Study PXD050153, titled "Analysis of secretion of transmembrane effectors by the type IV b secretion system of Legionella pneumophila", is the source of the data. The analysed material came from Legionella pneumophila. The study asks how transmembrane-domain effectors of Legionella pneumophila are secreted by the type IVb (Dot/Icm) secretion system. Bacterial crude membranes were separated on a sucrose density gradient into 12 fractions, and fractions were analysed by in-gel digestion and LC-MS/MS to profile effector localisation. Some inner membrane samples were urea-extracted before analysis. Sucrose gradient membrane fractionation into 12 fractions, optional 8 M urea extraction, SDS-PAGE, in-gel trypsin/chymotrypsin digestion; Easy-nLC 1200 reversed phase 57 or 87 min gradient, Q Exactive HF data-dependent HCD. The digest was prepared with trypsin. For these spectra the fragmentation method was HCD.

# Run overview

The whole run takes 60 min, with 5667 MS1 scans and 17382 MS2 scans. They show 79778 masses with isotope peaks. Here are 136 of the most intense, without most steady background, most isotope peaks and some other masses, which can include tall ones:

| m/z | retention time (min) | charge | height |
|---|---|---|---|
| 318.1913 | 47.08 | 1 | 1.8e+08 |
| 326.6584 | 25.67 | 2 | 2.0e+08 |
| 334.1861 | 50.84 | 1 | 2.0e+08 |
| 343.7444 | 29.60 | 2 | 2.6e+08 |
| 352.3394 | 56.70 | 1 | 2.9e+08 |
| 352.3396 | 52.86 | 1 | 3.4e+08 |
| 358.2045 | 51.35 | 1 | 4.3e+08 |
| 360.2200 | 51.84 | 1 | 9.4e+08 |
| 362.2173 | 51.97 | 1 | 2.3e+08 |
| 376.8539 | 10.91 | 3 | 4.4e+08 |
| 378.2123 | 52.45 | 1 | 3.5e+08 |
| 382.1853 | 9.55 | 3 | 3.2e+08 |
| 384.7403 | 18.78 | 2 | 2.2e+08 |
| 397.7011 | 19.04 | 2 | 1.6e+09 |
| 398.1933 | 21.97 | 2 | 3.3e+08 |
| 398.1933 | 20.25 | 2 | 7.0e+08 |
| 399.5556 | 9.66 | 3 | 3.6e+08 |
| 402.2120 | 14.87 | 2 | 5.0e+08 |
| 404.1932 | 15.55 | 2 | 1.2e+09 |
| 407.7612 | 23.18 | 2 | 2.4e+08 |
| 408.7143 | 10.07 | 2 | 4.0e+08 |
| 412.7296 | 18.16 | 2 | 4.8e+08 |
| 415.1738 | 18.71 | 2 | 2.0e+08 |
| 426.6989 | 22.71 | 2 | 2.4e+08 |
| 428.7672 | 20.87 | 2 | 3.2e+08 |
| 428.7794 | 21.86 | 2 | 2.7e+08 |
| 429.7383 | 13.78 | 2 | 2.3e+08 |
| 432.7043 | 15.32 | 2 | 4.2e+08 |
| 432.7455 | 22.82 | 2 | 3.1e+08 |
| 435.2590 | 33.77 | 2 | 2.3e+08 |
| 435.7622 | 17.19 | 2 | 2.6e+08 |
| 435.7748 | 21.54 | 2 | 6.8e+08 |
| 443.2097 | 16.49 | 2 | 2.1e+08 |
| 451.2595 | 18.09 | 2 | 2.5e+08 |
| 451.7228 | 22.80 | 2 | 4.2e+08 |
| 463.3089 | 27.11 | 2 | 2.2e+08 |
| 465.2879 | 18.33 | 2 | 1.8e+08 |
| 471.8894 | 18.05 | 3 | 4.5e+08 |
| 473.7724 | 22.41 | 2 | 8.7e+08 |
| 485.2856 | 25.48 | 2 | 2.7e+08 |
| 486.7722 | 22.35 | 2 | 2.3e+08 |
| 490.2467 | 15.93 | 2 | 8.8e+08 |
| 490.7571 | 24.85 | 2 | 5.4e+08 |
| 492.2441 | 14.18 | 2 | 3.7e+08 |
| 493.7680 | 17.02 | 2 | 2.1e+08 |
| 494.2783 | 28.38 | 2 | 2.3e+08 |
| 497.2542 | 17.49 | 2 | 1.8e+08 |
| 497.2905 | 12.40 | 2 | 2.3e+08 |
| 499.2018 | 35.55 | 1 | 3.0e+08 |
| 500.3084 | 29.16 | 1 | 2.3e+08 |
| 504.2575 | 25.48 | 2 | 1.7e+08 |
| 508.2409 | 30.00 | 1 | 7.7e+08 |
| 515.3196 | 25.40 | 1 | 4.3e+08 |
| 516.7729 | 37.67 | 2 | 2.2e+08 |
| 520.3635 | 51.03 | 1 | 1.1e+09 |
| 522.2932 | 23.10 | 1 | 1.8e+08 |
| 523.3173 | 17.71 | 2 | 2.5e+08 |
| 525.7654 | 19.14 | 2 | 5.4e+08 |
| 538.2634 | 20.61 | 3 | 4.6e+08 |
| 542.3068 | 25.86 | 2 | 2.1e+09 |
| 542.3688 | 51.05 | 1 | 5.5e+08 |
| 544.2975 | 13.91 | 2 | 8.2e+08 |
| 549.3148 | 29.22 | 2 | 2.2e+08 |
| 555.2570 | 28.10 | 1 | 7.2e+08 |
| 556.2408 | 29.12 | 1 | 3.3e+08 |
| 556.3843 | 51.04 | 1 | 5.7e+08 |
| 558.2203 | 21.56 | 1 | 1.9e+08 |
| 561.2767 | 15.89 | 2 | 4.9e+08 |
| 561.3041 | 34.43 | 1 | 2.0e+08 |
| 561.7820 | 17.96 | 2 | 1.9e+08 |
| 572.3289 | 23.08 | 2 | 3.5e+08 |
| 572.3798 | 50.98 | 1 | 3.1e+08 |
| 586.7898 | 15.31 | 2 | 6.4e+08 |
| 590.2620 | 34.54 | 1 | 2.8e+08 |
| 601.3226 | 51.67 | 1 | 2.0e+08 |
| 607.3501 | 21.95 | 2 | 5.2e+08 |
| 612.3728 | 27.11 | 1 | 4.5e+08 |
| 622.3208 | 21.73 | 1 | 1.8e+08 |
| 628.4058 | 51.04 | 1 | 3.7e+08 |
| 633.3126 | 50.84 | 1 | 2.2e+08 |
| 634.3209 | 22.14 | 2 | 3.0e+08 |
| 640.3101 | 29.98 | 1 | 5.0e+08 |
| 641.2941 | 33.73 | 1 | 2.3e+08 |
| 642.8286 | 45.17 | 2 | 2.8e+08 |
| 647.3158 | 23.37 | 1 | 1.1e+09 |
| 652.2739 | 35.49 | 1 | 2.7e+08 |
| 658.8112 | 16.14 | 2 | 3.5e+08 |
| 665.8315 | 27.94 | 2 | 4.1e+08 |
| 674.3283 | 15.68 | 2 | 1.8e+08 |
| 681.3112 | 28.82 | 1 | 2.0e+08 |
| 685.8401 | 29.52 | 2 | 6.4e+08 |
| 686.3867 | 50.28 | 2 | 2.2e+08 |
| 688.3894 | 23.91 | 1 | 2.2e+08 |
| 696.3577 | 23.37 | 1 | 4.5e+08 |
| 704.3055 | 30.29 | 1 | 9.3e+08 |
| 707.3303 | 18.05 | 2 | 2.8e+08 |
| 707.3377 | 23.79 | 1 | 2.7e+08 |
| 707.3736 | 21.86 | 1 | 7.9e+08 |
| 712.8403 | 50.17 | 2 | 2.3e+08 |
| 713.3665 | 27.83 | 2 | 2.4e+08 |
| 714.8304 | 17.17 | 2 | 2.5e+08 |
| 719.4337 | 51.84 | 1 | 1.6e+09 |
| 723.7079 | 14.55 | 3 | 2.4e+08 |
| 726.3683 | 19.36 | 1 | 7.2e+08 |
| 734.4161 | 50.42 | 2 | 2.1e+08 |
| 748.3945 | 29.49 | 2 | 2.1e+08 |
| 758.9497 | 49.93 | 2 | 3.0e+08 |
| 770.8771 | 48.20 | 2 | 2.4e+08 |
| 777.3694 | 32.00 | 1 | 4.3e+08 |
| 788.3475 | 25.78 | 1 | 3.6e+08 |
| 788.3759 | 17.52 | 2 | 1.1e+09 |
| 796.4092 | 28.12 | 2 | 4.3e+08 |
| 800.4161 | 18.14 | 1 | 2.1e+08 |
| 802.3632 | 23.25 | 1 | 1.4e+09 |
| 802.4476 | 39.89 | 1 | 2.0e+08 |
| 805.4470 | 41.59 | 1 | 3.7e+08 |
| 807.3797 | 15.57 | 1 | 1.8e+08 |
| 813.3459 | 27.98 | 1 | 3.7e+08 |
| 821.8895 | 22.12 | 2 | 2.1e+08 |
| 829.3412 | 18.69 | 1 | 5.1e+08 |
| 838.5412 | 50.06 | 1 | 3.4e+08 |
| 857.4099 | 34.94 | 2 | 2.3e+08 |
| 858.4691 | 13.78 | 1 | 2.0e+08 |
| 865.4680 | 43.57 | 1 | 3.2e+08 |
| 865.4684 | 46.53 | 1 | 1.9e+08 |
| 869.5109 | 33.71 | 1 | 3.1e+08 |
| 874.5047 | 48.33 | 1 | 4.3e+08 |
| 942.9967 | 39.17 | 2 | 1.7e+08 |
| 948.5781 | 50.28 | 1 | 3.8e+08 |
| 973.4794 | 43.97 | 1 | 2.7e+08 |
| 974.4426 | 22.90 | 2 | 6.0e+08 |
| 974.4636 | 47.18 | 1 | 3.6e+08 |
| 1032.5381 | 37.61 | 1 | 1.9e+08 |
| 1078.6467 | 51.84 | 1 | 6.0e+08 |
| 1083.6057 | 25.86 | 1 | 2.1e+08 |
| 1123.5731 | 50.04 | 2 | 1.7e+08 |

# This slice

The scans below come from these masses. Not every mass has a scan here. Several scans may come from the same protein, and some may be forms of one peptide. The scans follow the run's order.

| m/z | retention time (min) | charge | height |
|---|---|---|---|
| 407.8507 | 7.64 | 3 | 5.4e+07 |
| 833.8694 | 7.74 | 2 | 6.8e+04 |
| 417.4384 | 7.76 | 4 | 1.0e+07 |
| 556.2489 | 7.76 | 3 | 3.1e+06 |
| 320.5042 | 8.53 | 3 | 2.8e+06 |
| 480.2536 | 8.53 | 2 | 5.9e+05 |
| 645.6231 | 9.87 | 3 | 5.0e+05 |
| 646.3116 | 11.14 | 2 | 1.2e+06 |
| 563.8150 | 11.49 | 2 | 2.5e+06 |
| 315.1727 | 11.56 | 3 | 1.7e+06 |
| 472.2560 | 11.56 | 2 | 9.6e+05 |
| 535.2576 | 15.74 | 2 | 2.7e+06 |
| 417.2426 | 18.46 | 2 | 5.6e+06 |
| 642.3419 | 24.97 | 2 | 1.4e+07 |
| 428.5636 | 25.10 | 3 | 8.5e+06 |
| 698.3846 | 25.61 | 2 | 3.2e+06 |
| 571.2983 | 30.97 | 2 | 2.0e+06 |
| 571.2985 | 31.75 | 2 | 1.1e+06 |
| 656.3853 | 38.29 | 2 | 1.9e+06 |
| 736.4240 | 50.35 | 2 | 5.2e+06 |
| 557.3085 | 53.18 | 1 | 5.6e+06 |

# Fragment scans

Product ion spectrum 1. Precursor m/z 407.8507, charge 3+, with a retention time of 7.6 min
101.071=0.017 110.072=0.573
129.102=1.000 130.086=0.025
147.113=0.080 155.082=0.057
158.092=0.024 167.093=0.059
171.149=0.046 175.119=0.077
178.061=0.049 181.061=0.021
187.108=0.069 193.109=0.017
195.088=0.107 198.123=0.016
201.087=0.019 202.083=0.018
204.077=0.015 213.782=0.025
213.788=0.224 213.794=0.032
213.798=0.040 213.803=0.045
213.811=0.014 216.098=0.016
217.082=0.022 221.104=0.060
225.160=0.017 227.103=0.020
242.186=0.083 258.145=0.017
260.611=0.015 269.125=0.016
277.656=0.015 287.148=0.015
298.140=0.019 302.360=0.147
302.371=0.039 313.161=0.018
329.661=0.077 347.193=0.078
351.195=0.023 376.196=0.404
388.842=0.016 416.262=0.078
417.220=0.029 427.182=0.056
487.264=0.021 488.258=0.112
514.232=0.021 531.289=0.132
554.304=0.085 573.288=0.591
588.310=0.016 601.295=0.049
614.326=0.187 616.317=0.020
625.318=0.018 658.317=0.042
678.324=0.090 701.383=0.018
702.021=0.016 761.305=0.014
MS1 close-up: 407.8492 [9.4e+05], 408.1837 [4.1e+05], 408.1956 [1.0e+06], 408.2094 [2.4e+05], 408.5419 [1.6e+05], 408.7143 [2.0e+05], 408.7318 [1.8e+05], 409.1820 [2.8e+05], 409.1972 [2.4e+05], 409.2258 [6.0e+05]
Interpretation: GHDEASHAQNR
Estimated confidence: moderate, 65%
Protein: Peptidoglycan-associated lipoprotein (pal, P26493), if the peptide is right
Peaks accounted for:
- imm Q, 101.071
- imm H, 110.072
- y_1-NH3, 158.092
- a_2, 167.093
- y_1, 175.119
- b_2, 195.088
- y_5^2+, 313.161
- y_10^3+, 388.842
- y_3, 417.220
- y_4, 488.258
- y_9^2+, 514.232
- y_5, 625.318

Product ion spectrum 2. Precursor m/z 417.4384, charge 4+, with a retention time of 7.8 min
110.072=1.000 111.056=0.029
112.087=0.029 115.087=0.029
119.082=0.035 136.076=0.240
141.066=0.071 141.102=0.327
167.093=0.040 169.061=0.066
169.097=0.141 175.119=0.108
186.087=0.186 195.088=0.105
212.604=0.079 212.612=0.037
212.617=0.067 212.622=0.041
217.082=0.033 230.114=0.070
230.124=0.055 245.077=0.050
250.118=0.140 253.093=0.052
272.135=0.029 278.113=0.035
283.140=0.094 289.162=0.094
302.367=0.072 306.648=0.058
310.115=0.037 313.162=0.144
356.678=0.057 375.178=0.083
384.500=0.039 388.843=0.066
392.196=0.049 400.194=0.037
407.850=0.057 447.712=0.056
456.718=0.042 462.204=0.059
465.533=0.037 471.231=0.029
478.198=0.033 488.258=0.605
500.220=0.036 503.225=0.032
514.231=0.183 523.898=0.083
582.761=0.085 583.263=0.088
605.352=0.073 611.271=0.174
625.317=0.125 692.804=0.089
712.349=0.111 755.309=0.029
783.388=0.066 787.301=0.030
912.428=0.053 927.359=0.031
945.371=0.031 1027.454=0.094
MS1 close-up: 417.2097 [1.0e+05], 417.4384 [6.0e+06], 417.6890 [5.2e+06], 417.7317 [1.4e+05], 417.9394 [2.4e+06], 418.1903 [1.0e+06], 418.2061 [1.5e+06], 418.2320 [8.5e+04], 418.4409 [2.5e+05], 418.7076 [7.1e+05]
Interpretation: PANYGHDEASHAQNR
Estimated confidence: very high, 99%
Protein: Peptidoglycan-associated lipoprotein (pal, P26493)
Peaks accounted for:
- imm H, 110.072
- imm R-NH3, 112.087
- imm Y, 136.076
- a_2, 141.102
- int GH-CO, 167.093
- b_2, 169.097
- y_1, 175.119
- int AN, 186.087
- int GH, 195.088
- int DE-CO, 217.082
- int DE, 245.077
- int NY-CO, 250.118
- int HD, 253.093
- y_2-NH3, 272.135
- int NY, 278.113
- b_3, 283.140
- y_2, 289.162
- int GHD, 310.115
- y_5^2+, 313.162
- y_6^2+, 356.678
- y_10^3+, 388.843
- y_7^2+, 392.196
- y_3-NH3, 400.194
- y_11^3+, 407.850
- y_8-H2O^2+, 447.712
- y_8^2+, 456.718
- y_12^3+, 462.204
- y_4-NH3, 471.231
- b_9^2+, 478.198
- y_4, 488.258
- y_13^3+, 500.220
- b_5, 503.225
- y_9^2+, 514.231
- y_14^3+, 523.898
- y_10^2+, 582.761
- y_10^2+ isotope, 583.263
- y_11^2+, 611.271
- y_5, 625.317
- y_12^2+, 692.804
- y_6, 712.349
- b_7, 755.309
- y_7, 783.388
- y_8, 912.428
- y_9, 1027.454

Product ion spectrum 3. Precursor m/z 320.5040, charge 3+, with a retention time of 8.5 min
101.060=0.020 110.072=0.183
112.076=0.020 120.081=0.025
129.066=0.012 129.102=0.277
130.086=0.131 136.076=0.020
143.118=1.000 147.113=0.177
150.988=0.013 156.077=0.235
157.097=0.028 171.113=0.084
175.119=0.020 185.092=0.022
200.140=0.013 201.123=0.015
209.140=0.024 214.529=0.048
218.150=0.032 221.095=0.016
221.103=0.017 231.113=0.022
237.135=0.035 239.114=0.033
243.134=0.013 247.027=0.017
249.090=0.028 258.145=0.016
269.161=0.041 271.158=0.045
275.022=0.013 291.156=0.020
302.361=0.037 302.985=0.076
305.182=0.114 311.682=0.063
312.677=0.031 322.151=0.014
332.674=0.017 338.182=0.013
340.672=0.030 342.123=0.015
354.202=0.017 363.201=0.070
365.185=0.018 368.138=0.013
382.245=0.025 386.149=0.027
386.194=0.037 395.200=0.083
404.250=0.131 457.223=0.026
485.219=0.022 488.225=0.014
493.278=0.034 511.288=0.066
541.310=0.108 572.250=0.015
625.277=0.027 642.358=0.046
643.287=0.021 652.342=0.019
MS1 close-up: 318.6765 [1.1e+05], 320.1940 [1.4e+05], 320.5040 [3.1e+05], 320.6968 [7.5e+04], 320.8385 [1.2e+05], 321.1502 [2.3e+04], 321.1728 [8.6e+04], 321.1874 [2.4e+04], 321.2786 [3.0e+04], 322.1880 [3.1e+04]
Interpretation: GIM[Oxidation]THVSAK
Estimated confidence: very high, 99%
Protein: Small ribosomal subunit protein uS8 (rpsH, Q5ZYM9)
Peaks accounted for:
- imm H, 110.072
- y_1-H2O, 129.102
- y_1-NH3, 130.086
- a_2, 143.118
- y_1, 147.113
- b_2, 171.113
- y_2-H2O, 200.140
- y_2-NH3, 201.123
- int HV-CO, 209.140
- y_2, 218.150
- int M[Oxidation]T-CO, 221.095
- int TH-H2O, 221.103
- int HV, 237.135
- int TH, 239.114
- int M[Oxidation]T, 249.090
- int VSA, 258.145
- y_5^2+, 271.158
- y_3, 305.182
- y_6-H2O^2+, 312.677
- int THV, 338.182
- y_7-CH4SO^2+, 363.201
- int M[Oxidation]TH-H2O, 368.138
- int M[Oxidation]TH, 386.149
- y_7-H2O^2+, 386.194
- y_7^2+, 395.200
- y_4, 404.250
- int M[Oxidation]THV, 485.219
- y_5, 541.310
- y_6, 642.358

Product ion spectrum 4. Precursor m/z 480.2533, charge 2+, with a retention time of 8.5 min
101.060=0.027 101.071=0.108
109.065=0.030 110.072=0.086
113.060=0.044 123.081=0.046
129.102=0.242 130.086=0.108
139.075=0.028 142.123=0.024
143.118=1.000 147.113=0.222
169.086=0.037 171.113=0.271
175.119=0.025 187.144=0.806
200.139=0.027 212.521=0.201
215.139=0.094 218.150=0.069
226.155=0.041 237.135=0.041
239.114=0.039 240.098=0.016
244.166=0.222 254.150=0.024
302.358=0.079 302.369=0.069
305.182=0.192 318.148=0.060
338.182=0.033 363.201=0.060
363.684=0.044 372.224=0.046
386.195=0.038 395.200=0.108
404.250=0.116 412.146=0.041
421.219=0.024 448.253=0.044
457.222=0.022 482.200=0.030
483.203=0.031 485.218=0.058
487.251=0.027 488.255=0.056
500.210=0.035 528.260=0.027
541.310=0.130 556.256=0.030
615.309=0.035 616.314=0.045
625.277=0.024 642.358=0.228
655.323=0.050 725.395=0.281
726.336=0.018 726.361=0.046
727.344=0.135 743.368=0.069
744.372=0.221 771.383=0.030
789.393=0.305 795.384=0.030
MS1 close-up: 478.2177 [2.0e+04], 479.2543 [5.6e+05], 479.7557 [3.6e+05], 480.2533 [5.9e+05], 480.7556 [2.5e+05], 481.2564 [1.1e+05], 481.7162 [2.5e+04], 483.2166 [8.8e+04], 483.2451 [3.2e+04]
Same neutral mass as scan 3, in a different charge state and at about the same time. Recurring here: scan 3's b_2, y_1, y_2, y_3, y_4, y_5, y_6 and y_7^2+.
Interpretation: GIM[Oxidation]THVSAK
Estimated confidence: very high, 99%
Protein: Small ribosomal subunit protein uS8 (rpsH, Q5ZYM9)
Peaks accounted for:
- imm H, 110.072
- y_1-H2O, 129.102
- y_1-NH3, 130.086
- a_2, 143.118
- y_1, 147.113
- b_2, 171.113
- y_2-H2O, 200.139
- y_2, 218.150
- int HV, 237.135
- int TH, 239.114
- b_3-CH4SO, 254.150
- y_3, 305.182
- b_3, 318.148
- int THV, 338.182
- y_7-CH4SO^2+, 363.201
- y_7-H2O^2+, 386.195
- y_7^2+, 395.200
- y_4, 404.250
- precursor-CH4SO^2+, 448.253
- int M[Oxidation]THV, 485.218
- a_5, 528.260
- y_5, 541.310
- b_5, 556.256
- y_6, 642.358
- b_6, 655.323
- y_7-CH4SO, 725.395
- y_7-H2O, 771.383
- y_7, 789.393
- b_8-H2O, 795.384

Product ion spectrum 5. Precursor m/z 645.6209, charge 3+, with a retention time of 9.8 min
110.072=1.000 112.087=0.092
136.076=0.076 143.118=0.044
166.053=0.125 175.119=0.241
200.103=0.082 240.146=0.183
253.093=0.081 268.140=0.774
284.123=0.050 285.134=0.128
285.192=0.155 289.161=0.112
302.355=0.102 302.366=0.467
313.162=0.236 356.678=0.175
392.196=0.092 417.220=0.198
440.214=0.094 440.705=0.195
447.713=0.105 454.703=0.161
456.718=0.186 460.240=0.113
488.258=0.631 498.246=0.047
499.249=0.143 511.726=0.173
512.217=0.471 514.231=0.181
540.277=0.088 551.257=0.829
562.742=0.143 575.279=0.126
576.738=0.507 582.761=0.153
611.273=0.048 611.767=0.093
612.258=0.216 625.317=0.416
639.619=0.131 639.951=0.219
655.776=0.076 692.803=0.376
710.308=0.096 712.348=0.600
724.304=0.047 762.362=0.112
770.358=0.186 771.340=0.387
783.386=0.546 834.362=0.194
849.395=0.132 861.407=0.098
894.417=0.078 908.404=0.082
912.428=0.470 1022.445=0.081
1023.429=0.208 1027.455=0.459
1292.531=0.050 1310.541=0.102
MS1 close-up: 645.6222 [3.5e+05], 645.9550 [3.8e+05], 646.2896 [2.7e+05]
Compared with scan 2, this peptide measures about 268.12 Da heavier. Shared peaks include scan 2's y_7^2+, y_8, y_8^2+, y_9, y_9^2+, y_10^2+, y_11^2+ and y_12^2+. Moved by the same mass, divided by the ion's charge: scan 2's b_3 to 551.257 (b_5 here), b_5 to 771.340 (b_7 here), b_7 to 1023.429 (b_9 here), b_9^2+ to 612.258 (b_11^2+ here).
Interpretation: ERPAN[Ammonia-loss]YGHDEASHAQNR
Estimated confidence: moderate, 70%
Protein: Peptidoglycan-associated lipoprotein (pal, P26493), if the peptide is right
Peaks accounted for:
- imm H, 110.072
- imm R-NH3, 112.087
- imm Y, 136.076
- y_1, 175.119
- int AQ, 200.103
- int HD, 253.093
- b_2-H2O, 268.140
- y_2, 289.161
- y_5^2+, 313.162
- y_6^2+, 356.678
- y_7^2+, 392.196
- y_3, 417.220
- y_8-H2O^2+, 447.713
- b_8^2+, 454.703
- y_8^2+, 456.718
- y_4, 488.258
- b_9^2+, 512.217
- y_9^2+, 514.231
- b_5, 551.257
- b_10^2+, 576.738
- y_10^2+, 582.761
- y_11^2+, 611.273
- b_11^2+, 612.258
- y_5, 625.317
- precursor-H2O^3+, 639.619
- precursor-NH3^3+, 639.951
- b_12^2+, 655.776
- y_12^2+, 692.803
- y_6, 712.348
- b_13^2+, 724.304
- b_7, 771.340
- y_7, 783.386
- y_8-H2O, 894.417
- b_8, 908.404
- y_8, 912.428
- b_9, 1023.429
- y_9, 1027.455
- b_12-H2O, 1292.531
- b_12, 1310.541

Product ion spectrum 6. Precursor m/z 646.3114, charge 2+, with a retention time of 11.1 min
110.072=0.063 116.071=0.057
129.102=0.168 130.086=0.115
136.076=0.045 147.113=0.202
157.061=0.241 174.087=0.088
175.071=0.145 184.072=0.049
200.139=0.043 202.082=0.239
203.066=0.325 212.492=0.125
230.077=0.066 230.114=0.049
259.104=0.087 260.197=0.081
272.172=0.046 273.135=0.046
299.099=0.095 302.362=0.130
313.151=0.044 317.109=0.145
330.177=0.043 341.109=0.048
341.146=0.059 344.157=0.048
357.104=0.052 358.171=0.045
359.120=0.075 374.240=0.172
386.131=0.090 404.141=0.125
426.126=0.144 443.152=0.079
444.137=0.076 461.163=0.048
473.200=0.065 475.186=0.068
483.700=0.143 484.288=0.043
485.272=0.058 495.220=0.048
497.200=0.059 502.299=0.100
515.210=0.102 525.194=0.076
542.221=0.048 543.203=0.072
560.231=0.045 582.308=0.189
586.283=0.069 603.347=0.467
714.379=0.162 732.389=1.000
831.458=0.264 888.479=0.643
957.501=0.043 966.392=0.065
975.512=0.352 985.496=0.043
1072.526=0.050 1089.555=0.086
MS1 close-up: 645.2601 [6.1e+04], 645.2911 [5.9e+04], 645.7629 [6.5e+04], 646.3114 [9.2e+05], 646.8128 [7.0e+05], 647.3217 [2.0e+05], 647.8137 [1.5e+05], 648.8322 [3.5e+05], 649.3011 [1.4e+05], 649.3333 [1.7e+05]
Interpretation: SDNSGVETQNIK
Estimated confidence: very high, 99%
Protein: Electron transfer flavoprotein subunit beta (JBJ86_05305, A0AAP8XYQ8)
Peaks accounted for:
- y_1-H2O, 129.102
- y_1-NH3, 130.086
- y_1, 147.113
- int NS-CO, 174.087
- a_2, 175.071
- int NS-H2O, 184.072
- int NS, 202.082
- b_2, 203.066
- int DN, 230.077
- int TQ, 230.114
- int NSG, 259.104
- y_2, 260.197
- b_3-H2O, 299.099
- b_3, 317.109
- int TQN, 344.157
- int NSGV, 358.171
- y_3, 374.240
- b_4-H2O, 386.131
- b_4, 404.141
- b_5-H2O, 443.152
- b_5-NH3, 444.137
- b_5, 461.163
- int ETQN, 473.200
- y_4-H2O, 484.288
- y_4-NH3, 485.272
- y_4, 502.299
- b_6-H2O, 542.221
- b_6-NH3, 543.203
- b_6, 560.231
- y_5, 603.347
- y_6-H2O, 714.379
- y_6, 732.389
- y_7, 831.458
- y_8, 888.479
- y_9-H2O, 957.501
- y_9, 975.512
- y_10-NH3, 1072.526
- y_10, 1089.555

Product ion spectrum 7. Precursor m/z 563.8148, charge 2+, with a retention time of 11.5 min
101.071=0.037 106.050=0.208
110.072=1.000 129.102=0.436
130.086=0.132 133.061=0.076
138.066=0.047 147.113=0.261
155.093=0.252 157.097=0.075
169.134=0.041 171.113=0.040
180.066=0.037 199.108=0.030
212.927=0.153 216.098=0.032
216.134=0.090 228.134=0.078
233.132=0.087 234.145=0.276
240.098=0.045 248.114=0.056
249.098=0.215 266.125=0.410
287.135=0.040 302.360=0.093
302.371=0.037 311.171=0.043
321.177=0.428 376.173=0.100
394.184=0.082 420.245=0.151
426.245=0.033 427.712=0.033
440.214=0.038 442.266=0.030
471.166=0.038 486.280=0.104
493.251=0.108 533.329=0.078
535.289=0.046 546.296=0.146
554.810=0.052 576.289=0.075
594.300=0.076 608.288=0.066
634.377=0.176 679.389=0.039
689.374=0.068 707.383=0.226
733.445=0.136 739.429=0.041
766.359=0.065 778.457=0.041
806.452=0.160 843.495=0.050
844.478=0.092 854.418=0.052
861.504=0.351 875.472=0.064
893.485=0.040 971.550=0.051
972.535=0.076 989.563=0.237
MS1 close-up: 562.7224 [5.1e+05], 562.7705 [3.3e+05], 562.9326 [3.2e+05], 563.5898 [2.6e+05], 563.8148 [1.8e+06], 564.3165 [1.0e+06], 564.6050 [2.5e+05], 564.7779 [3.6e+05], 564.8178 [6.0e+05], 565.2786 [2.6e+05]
Interpretation: HQQVTLVSSK
Estimated confidence: very high, 99%
Protein: Small ribosomal subunit protein uS8 (rpsH, Q5ZYM9)
Peaks accounted for:
- imm Q, 101.071
- imm H, 110.072
- y_1-H2O, 129.102
- y_1-NH3, 130.086
- y_1, 147.113
- y_2-H2O, 216.134
- int QV, 228.134
- y_2, 234.145
- b_2-H2O, 248.114
- b_2-NH3, 249.098
- b_2, 266.125
- y_3, 321.177
- b_3-H2O, 376.173
- b_3, 394.184
- y_4, 420.245
- int QVTL, 442.266
- y_9-H2O^2+, 486.280
- b_4, 493.251
- y_5, 533.329
- precursor-H2O^2+, 554.810
- b_5-H2O, 576.289
- b_5, 594.300
- y_6, 634.377
- a_6, 679.389
- b_6-H2O, 689.374
- b_6, 707.383
- y_7, 733.445
- a_7, 778.457
- b_7, 806.452
- y_8-H2O, 843.495
- y_8-NH3, 844.478
- y_8, 861.504
- b_8-H2O, 875.472
- b_8, 893.485
- y_9-H2O, 971.550
- y_9-NH3, 972.535
- y_9, 989.563

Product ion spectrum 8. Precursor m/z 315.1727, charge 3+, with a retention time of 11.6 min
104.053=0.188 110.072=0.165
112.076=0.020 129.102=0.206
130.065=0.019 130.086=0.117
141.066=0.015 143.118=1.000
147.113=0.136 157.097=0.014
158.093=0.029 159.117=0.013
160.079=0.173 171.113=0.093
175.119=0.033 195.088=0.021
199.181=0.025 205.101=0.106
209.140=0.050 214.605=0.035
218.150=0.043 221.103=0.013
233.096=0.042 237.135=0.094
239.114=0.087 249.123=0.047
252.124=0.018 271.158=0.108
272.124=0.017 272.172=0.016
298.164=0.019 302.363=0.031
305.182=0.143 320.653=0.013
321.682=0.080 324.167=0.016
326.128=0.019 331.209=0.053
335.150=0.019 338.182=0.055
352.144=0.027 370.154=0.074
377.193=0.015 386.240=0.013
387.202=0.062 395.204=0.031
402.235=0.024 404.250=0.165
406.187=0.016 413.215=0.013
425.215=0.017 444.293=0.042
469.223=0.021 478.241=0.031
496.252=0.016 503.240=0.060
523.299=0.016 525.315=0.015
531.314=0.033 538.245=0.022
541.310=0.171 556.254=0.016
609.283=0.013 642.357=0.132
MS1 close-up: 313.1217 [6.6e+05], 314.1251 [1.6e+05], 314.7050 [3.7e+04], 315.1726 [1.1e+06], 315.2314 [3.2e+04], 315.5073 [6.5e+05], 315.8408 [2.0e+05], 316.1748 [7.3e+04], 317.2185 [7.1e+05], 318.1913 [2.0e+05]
Against scan 3, this peptide measures about 15.99 Da lighter. Shared peaks include that scan's b_2, y_1, y_2, y_3, y_4, y_5, y_5^2+ and y_6. Moved by the same mass, divided by the ion's charge: scan 3's y_7^2+ to 387.202.
Interpretation: GIMTHVSAK
Estimated confidence: very high, 99%
Protein: Small ribosomal subunit protein uS8 (rpsH, Q5ZYM9)
Peaks accounted for:
- imm M, 104.053
- imm H, 110.072
- y_1-H2O, 129.102
- y_1-NH3, 130.086
- a_2, 143.118
- y_1, 147.113
- b_2, 171.113
- int MT-CO, 205.101
- int HV-CO, 209.140
- y_2, 218.150
- int TH-H2O, 221.103
- int MT, 233.096
- int HV, 237.135
- int TH, 239.114
- y_5^2+, 271.158
- y_3, 305.182
- y_6^2+, 321.682
- int HVS, 324.167
- int THV, 338.182
- int MTH-H2O, 352.144
- int MTH, 370.154
- y_4-H2O, 386.240
- y_7^2+, 387.202
- int HVSA, 395.204
- y_4, 404.250
- int THVS, 425.215
- int MTHV, 469.223
- y_5-H2O, 523.299
- y_5, 541.310
- y_6, 642.357

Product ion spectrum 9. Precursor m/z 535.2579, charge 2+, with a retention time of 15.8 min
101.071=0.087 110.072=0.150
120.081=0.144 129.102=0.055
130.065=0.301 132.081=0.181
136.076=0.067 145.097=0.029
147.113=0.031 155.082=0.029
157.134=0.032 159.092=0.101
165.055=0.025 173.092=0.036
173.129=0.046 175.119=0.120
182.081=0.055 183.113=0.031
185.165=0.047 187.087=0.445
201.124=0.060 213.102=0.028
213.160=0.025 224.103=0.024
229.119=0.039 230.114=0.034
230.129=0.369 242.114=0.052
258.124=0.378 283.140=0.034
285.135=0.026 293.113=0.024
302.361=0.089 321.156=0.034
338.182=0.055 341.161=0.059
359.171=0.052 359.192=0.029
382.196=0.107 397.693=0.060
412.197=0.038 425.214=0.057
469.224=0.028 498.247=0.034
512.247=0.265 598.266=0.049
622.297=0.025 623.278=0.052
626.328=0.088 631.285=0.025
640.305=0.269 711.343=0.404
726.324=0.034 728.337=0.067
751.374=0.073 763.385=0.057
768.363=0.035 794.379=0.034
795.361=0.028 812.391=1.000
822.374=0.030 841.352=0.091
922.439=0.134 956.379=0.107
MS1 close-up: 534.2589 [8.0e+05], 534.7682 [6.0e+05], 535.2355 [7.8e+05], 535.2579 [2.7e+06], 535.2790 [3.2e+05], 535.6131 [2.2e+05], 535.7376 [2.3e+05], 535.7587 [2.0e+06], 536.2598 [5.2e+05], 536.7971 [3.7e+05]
Interpretation: AWTAQSSYR
Estimated confidence: very high, 99%
Protein: DUF4189 domain-containing protein (NCTC12000_01588, A0A378K4C4)
Peaks accounted for:
- imm Q, 101.071
- imm Y, 136.076
- int TA-CO, 145.097
- int TA-H2O, 155.082
- imm W, 159.092
- int TA, 173.092
- y_1, 175.119
- a_2, 230.129
- b_2, 258.124
- y_2-NH3, 321.156
- y_2, 338.182
- b_3-H2O, 341.161
- b_3, 359.171
- y_7-H2O^2+, 397.693
- b_4-H2O, 412.197
- y_3, 425.214
- y_4, 512.247
- y_5-H2O, 622.297
- y_5-NH3, 623.278
- y_5, 640.305
- y_6, 711.343
- y_7-H2O, 794.379
- y_7-NH3, 795.361
- y_7, 812.391

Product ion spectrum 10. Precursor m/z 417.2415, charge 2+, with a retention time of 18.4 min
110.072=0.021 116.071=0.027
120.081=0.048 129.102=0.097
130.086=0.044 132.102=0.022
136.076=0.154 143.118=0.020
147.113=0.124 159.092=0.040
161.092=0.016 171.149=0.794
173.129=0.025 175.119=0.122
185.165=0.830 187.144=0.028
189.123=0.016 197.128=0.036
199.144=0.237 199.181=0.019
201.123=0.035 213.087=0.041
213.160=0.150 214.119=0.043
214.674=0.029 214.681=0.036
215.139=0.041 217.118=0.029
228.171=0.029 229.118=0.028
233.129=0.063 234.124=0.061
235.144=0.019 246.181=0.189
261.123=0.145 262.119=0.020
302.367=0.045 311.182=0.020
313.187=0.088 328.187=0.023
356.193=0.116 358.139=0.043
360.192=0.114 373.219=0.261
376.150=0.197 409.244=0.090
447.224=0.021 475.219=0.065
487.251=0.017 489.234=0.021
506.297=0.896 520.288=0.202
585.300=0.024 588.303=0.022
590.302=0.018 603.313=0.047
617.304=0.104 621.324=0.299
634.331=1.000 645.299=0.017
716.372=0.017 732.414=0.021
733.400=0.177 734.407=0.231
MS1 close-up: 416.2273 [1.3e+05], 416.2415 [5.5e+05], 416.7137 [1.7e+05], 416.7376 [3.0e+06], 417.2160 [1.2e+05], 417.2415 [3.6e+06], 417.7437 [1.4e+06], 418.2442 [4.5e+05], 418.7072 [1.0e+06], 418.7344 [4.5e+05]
Interpretation: VIDPYVK
Estimated confidence: very high, 98%
Protein: Electron transfer flavoprotein subunit beta (JBJ86_05305, A0AAP8XYQ8)
Peaks accounted for:
- y_1-H2O, 129.102
- y_1-NH3, 130.086
- imm Y, 136.076
- y_1, 147.113
- a_2, 185.165
- b_2, 213.160
- y_2-H2O, 228.171
- y_2, 246.181
- b_3, 328.187
- int PYV, 360.192
- int DPY, 376.150
- y_3, 409.244
- int DPYV, 475.219
- int IDPY, 489.234
- y_4, 506.297
- b_5, 588.303
- y_5-H2O, 603.313
- y_5, 621.324
- y_6, 734.407

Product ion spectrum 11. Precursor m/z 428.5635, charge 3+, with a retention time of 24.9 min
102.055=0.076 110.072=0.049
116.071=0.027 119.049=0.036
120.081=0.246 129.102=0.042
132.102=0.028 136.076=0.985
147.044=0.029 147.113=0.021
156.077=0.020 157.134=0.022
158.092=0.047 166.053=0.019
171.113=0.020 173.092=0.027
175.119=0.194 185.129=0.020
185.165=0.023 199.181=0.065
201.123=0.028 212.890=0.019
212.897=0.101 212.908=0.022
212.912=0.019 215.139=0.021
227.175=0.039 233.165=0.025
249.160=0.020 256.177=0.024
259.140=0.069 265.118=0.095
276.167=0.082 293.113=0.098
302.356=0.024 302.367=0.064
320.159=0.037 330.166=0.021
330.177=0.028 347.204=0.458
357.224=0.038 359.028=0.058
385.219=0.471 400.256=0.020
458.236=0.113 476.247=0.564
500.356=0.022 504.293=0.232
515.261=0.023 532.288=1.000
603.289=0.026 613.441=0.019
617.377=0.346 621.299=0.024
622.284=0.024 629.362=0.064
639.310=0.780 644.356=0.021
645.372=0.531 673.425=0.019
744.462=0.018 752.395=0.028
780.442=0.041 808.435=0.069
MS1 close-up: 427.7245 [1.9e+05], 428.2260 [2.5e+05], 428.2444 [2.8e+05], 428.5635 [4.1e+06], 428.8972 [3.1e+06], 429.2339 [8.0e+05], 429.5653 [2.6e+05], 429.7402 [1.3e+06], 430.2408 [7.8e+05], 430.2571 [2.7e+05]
Interpretation: RVEFIYEATR
Estimated confidence: very high, 99%
Protein: Peptidoglycan-associated lipoprotein (pal, P26493)
Peaks accounted for:
- imm E, 102.055
- b_2-NH3^2+, 120.081
- imm Y, 136.076
- y_1-NH3, 158.092
- int AT, 173.092
- y_1, 175.119
- b_2, 256.177
- y_2-NH3, 259.140
- int YE-CO, 265.118
- y_2, 276.167
- int YE, 293.113
- y_5^2+, 320.159
- y_3-NH3, 330.177
- y_3, 347.204
- a_3, 357.224
- b_3, 385.219
- y_4-H2O, 458.236
- y_4, 476.247
- a_4, 504.293
- b_4-NH3, 515.261
- b_4, 532.288
- a_5, 617.377
- y_5-H2O, 621.299
- y_5-NH3, 622.284
- y_5, 639.310
- b_5, 645.372
- y_6, 752.395
- a_6, 780.442
- b_6, 808.435

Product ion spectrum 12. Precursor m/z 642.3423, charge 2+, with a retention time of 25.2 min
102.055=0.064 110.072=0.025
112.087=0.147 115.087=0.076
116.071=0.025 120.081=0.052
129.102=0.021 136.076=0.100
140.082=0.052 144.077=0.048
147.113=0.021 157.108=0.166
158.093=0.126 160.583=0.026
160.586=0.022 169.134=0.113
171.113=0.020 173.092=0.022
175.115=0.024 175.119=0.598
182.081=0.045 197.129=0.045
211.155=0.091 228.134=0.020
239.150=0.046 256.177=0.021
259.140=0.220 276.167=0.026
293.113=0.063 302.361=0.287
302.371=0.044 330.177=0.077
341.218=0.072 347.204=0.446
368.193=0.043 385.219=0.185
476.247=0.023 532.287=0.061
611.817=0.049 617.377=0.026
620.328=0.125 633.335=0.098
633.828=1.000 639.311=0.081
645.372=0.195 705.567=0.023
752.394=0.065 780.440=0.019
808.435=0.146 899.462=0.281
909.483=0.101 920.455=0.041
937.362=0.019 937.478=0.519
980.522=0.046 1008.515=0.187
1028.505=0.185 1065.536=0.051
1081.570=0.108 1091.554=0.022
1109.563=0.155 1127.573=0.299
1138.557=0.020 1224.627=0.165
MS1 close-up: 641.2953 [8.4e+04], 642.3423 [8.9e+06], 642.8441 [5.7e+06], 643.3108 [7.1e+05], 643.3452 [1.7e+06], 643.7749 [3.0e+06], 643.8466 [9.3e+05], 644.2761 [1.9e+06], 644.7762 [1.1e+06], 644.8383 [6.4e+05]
Same neutral mass as scan 11, at another charge and at about the same time. Recurring here: that scan's b_5, b_6, y_1, y_2, y_3, y_4, y_5 and y_6.
Interpretation: RVEFIYEATR
Estimated confidence: very high, 99%
Protein: Peptidoglycan-associated lipoprotein (pal, P26493)
Peaks accounted for:
- imm E, 102.055
- imm R-NH3, 112.087
- imm F, 120.081
- imm Y, 136.076
- y_1-H2O, 157.108
- y_1-NH3, 158.093
- int AT, 173.092
- y_1, 175.119
- b_2-NH3, 239.150
- b_2, 256.177
- y_2-NH3, 259.140
- y_2, 276.167
- int YE, 293.113
- y_3-NH3, 330.177
- y_3, 347.204
- b_3-NH3, 368.193
- b_3, 385.219
- y_4, 476.247
- b_4, 532.287
- a_5, 617.377
- precursor-H2O^2+, 633.335
- precursor-NH3^2+, 633.828
- y_5, 639.311
- b_5, 645.372
- y_6, 752.394
- a_6, 780.440
- b_6, 808.435
- y_7, 899.462
- a_7, 909.483
- b_7-NH3, 920.455
- b_7, 937.478
- a_8, 980.522
- b_8, 1008.515
- y_8, 1028.505
- a_9, 1081.570
- b_9-H2O, 1091.554
- b_9, 1109.563
- y_9, 1127.573

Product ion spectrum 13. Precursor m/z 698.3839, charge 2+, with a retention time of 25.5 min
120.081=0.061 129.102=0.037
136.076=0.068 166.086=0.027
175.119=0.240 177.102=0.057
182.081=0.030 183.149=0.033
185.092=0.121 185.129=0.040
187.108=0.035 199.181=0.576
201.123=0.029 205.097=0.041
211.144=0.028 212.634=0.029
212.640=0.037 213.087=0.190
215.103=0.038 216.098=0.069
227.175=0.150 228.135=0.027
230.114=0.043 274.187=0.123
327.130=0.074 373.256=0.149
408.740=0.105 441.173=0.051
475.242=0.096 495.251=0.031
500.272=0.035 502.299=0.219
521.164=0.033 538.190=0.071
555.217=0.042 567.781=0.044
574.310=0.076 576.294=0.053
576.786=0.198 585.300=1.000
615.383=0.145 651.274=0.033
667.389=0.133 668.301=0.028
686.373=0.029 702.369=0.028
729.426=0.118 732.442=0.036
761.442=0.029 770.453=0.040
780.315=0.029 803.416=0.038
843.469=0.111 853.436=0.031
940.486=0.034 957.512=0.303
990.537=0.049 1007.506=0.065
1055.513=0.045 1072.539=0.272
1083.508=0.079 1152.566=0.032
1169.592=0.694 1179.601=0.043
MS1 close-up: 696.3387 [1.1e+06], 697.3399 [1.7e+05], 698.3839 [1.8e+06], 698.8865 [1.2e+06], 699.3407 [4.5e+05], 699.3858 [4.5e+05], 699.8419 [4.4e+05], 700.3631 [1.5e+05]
Interpretation: IIPDNNNLEVVR
Estimated confidence: very high, 99%
Protein: Electron transfer flavoprotein subunit beta (JBJ86_05305, A0AAP8XYQ8)
Peaks accounted for:
- y_1, 175.119
- int IP-CO, 183.149
- int PD-CO, 185.092
- a_2, 199.181
- int IP, 211.144
- int PD, 213.087
- b_2, 227.175
- int NL, 228.135
- y_2, 274.187
- int PDN, 327.130
- y_3, 373.256
- int PDNN, 441.173
- y_4, 502.299
- int PDNNN, 555.217
- y_10-H2O^2+, 576.294
- y_10-NH3^2+, 576.786
- y_10^2+, 585.300
- y_5, 615.383
- int PDNNNL, 668.301
- y_6, 729.426
- y_7, 843.469
- y_8-NH3, 940.486
- y_8, 957.512
- y_9-NH3, 1055.513
- y_9, 1072.539
- y_10-NH3, 1152.566
- y_10, 1169.592

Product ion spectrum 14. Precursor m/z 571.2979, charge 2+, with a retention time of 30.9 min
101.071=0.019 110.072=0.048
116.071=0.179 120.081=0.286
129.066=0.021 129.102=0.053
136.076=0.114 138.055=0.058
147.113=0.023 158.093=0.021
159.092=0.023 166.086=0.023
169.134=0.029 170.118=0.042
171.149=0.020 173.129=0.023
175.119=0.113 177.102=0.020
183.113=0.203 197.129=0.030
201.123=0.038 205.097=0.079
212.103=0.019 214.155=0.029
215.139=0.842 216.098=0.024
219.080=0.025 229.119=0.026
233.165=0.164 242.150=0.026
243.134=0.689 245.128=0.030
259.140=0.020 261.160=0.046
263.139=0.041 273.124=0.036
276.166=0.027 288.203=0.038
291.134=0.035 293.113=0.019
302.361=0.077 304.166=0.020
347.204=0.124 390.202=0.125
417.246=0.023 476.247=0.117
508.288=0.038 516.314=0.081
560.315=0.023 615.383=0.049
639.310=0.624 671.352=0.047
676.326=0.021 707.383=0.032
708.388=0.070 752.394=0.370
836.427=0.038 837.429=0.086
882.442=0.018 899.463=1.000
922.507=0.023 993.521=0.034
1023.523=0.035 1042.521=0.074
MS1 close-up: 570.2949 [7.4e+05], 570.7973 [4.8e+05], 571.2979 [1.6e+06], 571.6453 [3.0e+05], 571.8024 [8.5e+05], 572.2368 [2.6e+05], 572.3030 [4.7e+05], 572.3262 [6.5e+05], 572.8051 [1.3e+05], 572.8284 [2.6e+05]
Against scan 11, this peptide measures about 142.09 Da lighter. The peaks in common include that scan's y_1, y_2, y_3, y_4, y_5 and y_6. Moved by the same mass: that scan's b_3 to 243.134 (b_2 here), b_4 to 390.202 (b_3 here).
Interpretation: VE[Methyl]FIYEATR
Estimated confidence: high, 90%
Protein: Peptidoglycan-associated lipoprotein (pal, P26493)
Peaks accounted for:
- imm F, 120.081
- imm Y, 136.076
- y_1-NH3, 158.093
- y_1, 175.119
- a_2, 215.139
- int FI-CO, 233.165
- b_2, 243.134
- y_2-NH3, 259.140
- int FI, 261.160
- int E[Methyl]F-CO, 263.139
- int E[Methyl]F-H2O, 273.124
- y_2, 276.166
- int E[Methyl]F, 291.134
- int YE, 293.113
- y_3, 347.204
- b_3, 390.202
- y_4, 476.247
- y_5, 639.310
- y_6, 752.394
- y_7-NH3, 882.442
- y_7, 899.463
- y_8, 1042.521

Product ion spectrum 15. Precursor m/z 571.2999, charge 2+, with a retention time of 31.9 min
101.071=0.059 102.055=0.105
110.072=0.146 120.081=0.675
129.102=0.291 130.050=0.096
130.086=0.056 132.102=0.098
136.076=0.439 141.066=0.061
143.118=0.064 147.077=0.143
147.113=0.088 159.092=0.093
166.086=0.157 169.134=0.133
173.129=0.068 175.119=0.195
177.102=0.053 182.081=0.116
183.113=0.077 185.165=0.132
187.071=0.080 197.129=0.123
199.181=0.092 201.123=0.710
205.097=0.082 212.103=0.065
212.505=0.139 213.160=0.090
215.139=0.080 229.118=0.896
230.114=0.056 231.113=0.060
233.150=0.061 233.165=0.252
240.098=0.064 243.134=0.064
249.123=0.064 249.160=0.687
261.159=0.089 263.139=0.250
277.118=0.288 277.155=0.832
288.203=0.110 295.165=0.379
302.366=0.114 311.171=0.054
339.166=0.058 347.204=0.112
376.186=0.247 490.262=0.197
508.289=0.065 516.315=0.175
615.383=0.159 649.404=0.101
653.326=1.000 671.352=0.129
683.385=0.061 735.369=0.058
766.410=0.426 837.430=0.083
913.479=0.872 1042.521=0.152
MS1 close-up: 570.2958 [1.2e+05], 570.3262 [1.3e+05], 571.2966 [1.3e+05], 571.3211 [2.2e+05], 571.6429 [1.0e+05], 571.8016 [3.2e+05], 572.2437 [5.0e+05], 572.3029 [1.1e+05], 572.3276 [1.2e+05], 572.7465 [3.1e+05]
Same precursor as scan 14. A modification may sit on another residue here, which would move the fragments between the two sites. Shared peaks include that scan's y_1, y_3 and y_8.
Interpretation: VEFIYE[Methyl]ATR
Estimated confidence: high, 90%
Protein: Peptidoglycan-associated lipoprotein (pal, P26493)
Peaks accounted for:
- imm E, 102.055
- imm F, 120.081
- imm Y, 136.076
- y_1, 175.119
- a_2, 201.123
- b_2, 229.118
- int FI-CO, 233.165
- int EF-CO, 249.123
- int IY-CO, 249.160
- int FI, 261.159
- int EF, 277.118
- int IY, 277.155
- y_3, 347.204
- b_3, 376.186
- y_4, 490.262
- y_5, 653.326
- y_6, 766.410
- y_7, 913.479
- y_8, 1042.521

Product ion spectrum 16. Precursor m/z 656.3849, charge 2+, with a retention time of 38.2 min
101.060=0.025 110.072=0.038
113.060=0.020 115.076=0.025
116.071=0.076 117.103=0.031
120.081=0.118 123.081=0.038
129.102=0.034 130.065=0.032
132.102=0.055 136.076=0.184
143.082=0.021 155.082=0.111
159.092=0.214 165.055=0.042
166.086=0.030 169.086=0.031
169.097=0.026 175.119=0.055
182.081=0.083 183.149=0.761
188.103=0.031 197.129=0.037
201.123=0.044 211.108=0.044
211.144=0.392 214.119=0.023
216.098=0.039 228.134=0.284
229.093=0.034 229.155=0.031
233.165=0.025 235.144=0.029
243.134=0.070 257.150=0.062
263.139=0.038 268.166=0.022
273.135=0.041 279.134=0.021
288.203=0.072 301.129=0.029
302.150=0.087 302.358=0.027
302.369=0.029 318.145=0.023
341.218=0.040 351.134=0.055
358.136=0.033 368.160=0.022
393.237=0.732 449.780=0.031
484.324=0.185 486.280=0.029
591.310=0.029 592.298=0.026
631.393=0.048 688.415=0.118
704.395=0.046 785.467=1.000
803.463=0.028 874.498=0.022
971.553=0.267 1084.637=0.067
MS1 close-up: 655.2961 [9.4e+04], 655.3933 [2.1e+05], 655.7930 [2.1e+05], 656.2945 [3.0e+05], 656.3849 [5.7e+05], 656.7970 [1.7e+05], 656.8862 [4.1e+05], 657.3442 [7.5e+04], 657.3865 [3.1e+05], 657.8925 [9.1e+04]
Interpretation: VQLPAVISTDLR
Estimated confidence: high, 95%
Protein: Electron transfer flavoprotein subunit beta (JBJ86_05305, A0AAP8XYQ8)
Peaks accounted for:
- y_1, 175.119
- b_2-NH3, 211.108
- b_2, 228.134
- int PAV, 268.166
- y_2, 288.203
- b_3, 341.218
- y_9^2+, 486.280
- y_5, 591.310
- y_6, 704.395
- y_7, 803.463
- y_8, 874.498
- y_9, 971.553
- y_10, 1084.637

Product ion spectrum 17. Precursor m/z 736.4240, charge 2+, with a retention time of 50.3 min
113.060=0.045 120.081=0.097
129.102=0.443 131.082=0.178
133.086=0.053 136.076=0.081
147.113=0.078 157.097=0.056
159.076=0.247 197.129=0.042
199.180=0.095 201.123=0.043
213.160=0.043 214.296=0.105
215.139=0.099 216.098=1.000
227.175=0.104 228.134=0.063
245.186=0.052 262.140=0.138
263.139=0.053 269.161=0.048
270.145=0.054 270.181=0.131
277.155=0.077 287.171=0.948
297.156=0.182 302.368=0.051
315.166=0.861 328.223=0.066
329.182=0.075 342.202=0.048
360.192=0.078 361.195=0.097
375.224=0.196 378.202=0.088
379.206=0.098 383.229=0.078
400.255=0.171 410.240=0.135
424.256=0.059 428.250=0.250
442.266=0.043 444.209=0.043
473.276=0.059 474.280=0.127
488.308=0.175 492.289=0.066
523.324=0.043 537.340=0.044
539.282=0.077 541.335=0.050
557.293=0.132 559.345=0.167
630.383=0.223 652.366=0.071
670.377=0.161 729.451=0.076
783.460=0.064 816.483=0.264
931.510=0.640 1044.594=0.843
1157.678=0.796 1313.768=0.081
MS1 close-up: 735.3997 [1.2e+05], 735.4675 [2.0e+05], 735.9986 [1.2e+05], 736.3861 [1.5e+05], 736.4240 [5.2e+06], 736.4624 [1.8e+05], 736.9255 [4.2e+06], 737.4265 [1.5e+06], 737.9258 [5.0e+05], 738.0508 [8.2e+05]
Interpretation: SAGVILDSVAALLDK
Estimated confidence: very high, 99%
Protein: Electron transfer flavoprotein subunit beta (JBJ86_05305, A0AAP8XYQ8)
Peaks accounted for:
- y_1-H2O, 129.102
- a_2, 131.082
- y_1, 147.113
- int GV, 157.097
- b_2, 159.076
- int IL-CO, 199.180
- int VI, 213.160
- b_3, 216.098
- int IL, 227.175
- int AGV, 228.134
- y_2, 262.140
- int GVI, 270.181
- a_4, 287.171
- b_4-H2O, 297.156
- b_4, 315.166
- int SVAA, 329.182
- int ILD, 342.202
- y_3, 375.224
- a_5, 400.255
- b_5-H2O, 410.240
- b_5, 428.250
- y_4, 488.308
- b_6-H2O, 523.324
- b_6, 541.335
- y_5, 559.345
- y_6, 630.383
- y_7, 729.451
- y_8, 816.483
- y_9, 931.510
- y_10, 1044.594
- y_11, 1157.678
- y_13, 1313.768

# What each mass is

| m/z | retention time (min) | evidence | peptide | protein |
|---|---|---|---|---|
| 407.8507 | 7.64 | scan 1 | GHDEASHAQNR (uncertain) | pal, if the peptide is right |
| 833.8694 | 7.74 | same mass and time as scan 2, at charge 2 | PANYGHDEASHAQNR | pal |
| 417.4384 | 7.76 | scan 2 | PANYGHDEASHAQNR | pal |
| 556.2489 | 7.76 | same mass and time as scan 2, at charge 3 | PANYGHDEASHAQNR | pal |
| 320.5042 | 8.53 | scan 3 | GIM[Oxidation]THVSAK | rpsH |
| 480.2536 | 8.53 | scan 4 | GIM[Oxidation]THVSAK | rpsH |
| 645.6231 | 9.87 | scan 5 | ERPAN[Ammonia-loss]YGHDEASHAQNR (uncertain) | pal, if the peptide is right |
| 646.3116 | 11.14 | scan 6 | SDNSGVETQNIK | Electron transfer flavoprotein subunit beta (A0AAP8XYQ8) |
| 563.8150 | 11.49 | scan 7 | HQQVTLVSSK | rpsH |
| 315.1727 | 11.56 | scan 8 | GIMTHVSAK | rpsH |
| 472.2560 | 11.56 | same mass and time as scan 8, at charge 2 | GIMTHVSAK | rpsH |
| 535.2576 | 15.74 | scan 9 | AWTAQSSYR | DUF4189 domain-containing protein (A0A378K4C4) |
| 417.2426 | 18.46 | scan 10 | VIDPYVK | Electron transfer flavoprotein subunit beta (A0AAP8XYQ8) |
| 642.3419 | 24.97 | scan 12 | RVEFIYEATR | pal |
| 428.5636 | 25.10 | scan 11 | RVEFIYEATR | pal |
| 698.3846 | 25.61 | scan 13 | IIPDNNNLEVVR | Electron transfer flavoprotein subunit beta (A0AAP8XYQ8) |
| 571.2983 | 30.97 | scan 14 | VE[Methyl]FIYEATR | pal |
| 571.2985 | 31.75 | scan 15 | VEFIYE[Methyl]ATR | pal |
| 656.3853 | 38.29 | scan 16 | VQLPAVISTDLR | Electron transfer flavoprotein subunit beta (A0AAP8XYQ8) |
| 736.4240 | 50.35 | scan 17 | SAGVILDSVAALLDK | Electron transfer flavoprotein subunit beta (A0AAP8XYQ8) |
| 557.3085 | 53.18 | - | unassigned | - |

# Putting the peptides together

- Scans 2, 11, 12, 14 and 15: 3 peptides of Peptidoglycan-associated lipoprotein (pal, P26493). These scans cover residues 152-176 of its 176 residues. Scans 1 and 5 may belong here too.
- Scans 3, 4, 7 and 8: 2 peptides of Small ribosomal subunit protein uS8 (rpsH, Q5ZYM9). These scans cover residues 22-31 and 110-118 of its 131 residues.
- Scans 6, 10, 13, 16 and 17: 5 peptides of Electron transfer flavoprotein subunit beta (JBJ86_05305, A0AAP8XYQ8). These scans cover residues 10-16, 21-32, 146-157, 168-179 and 227-241 of its 249 residues.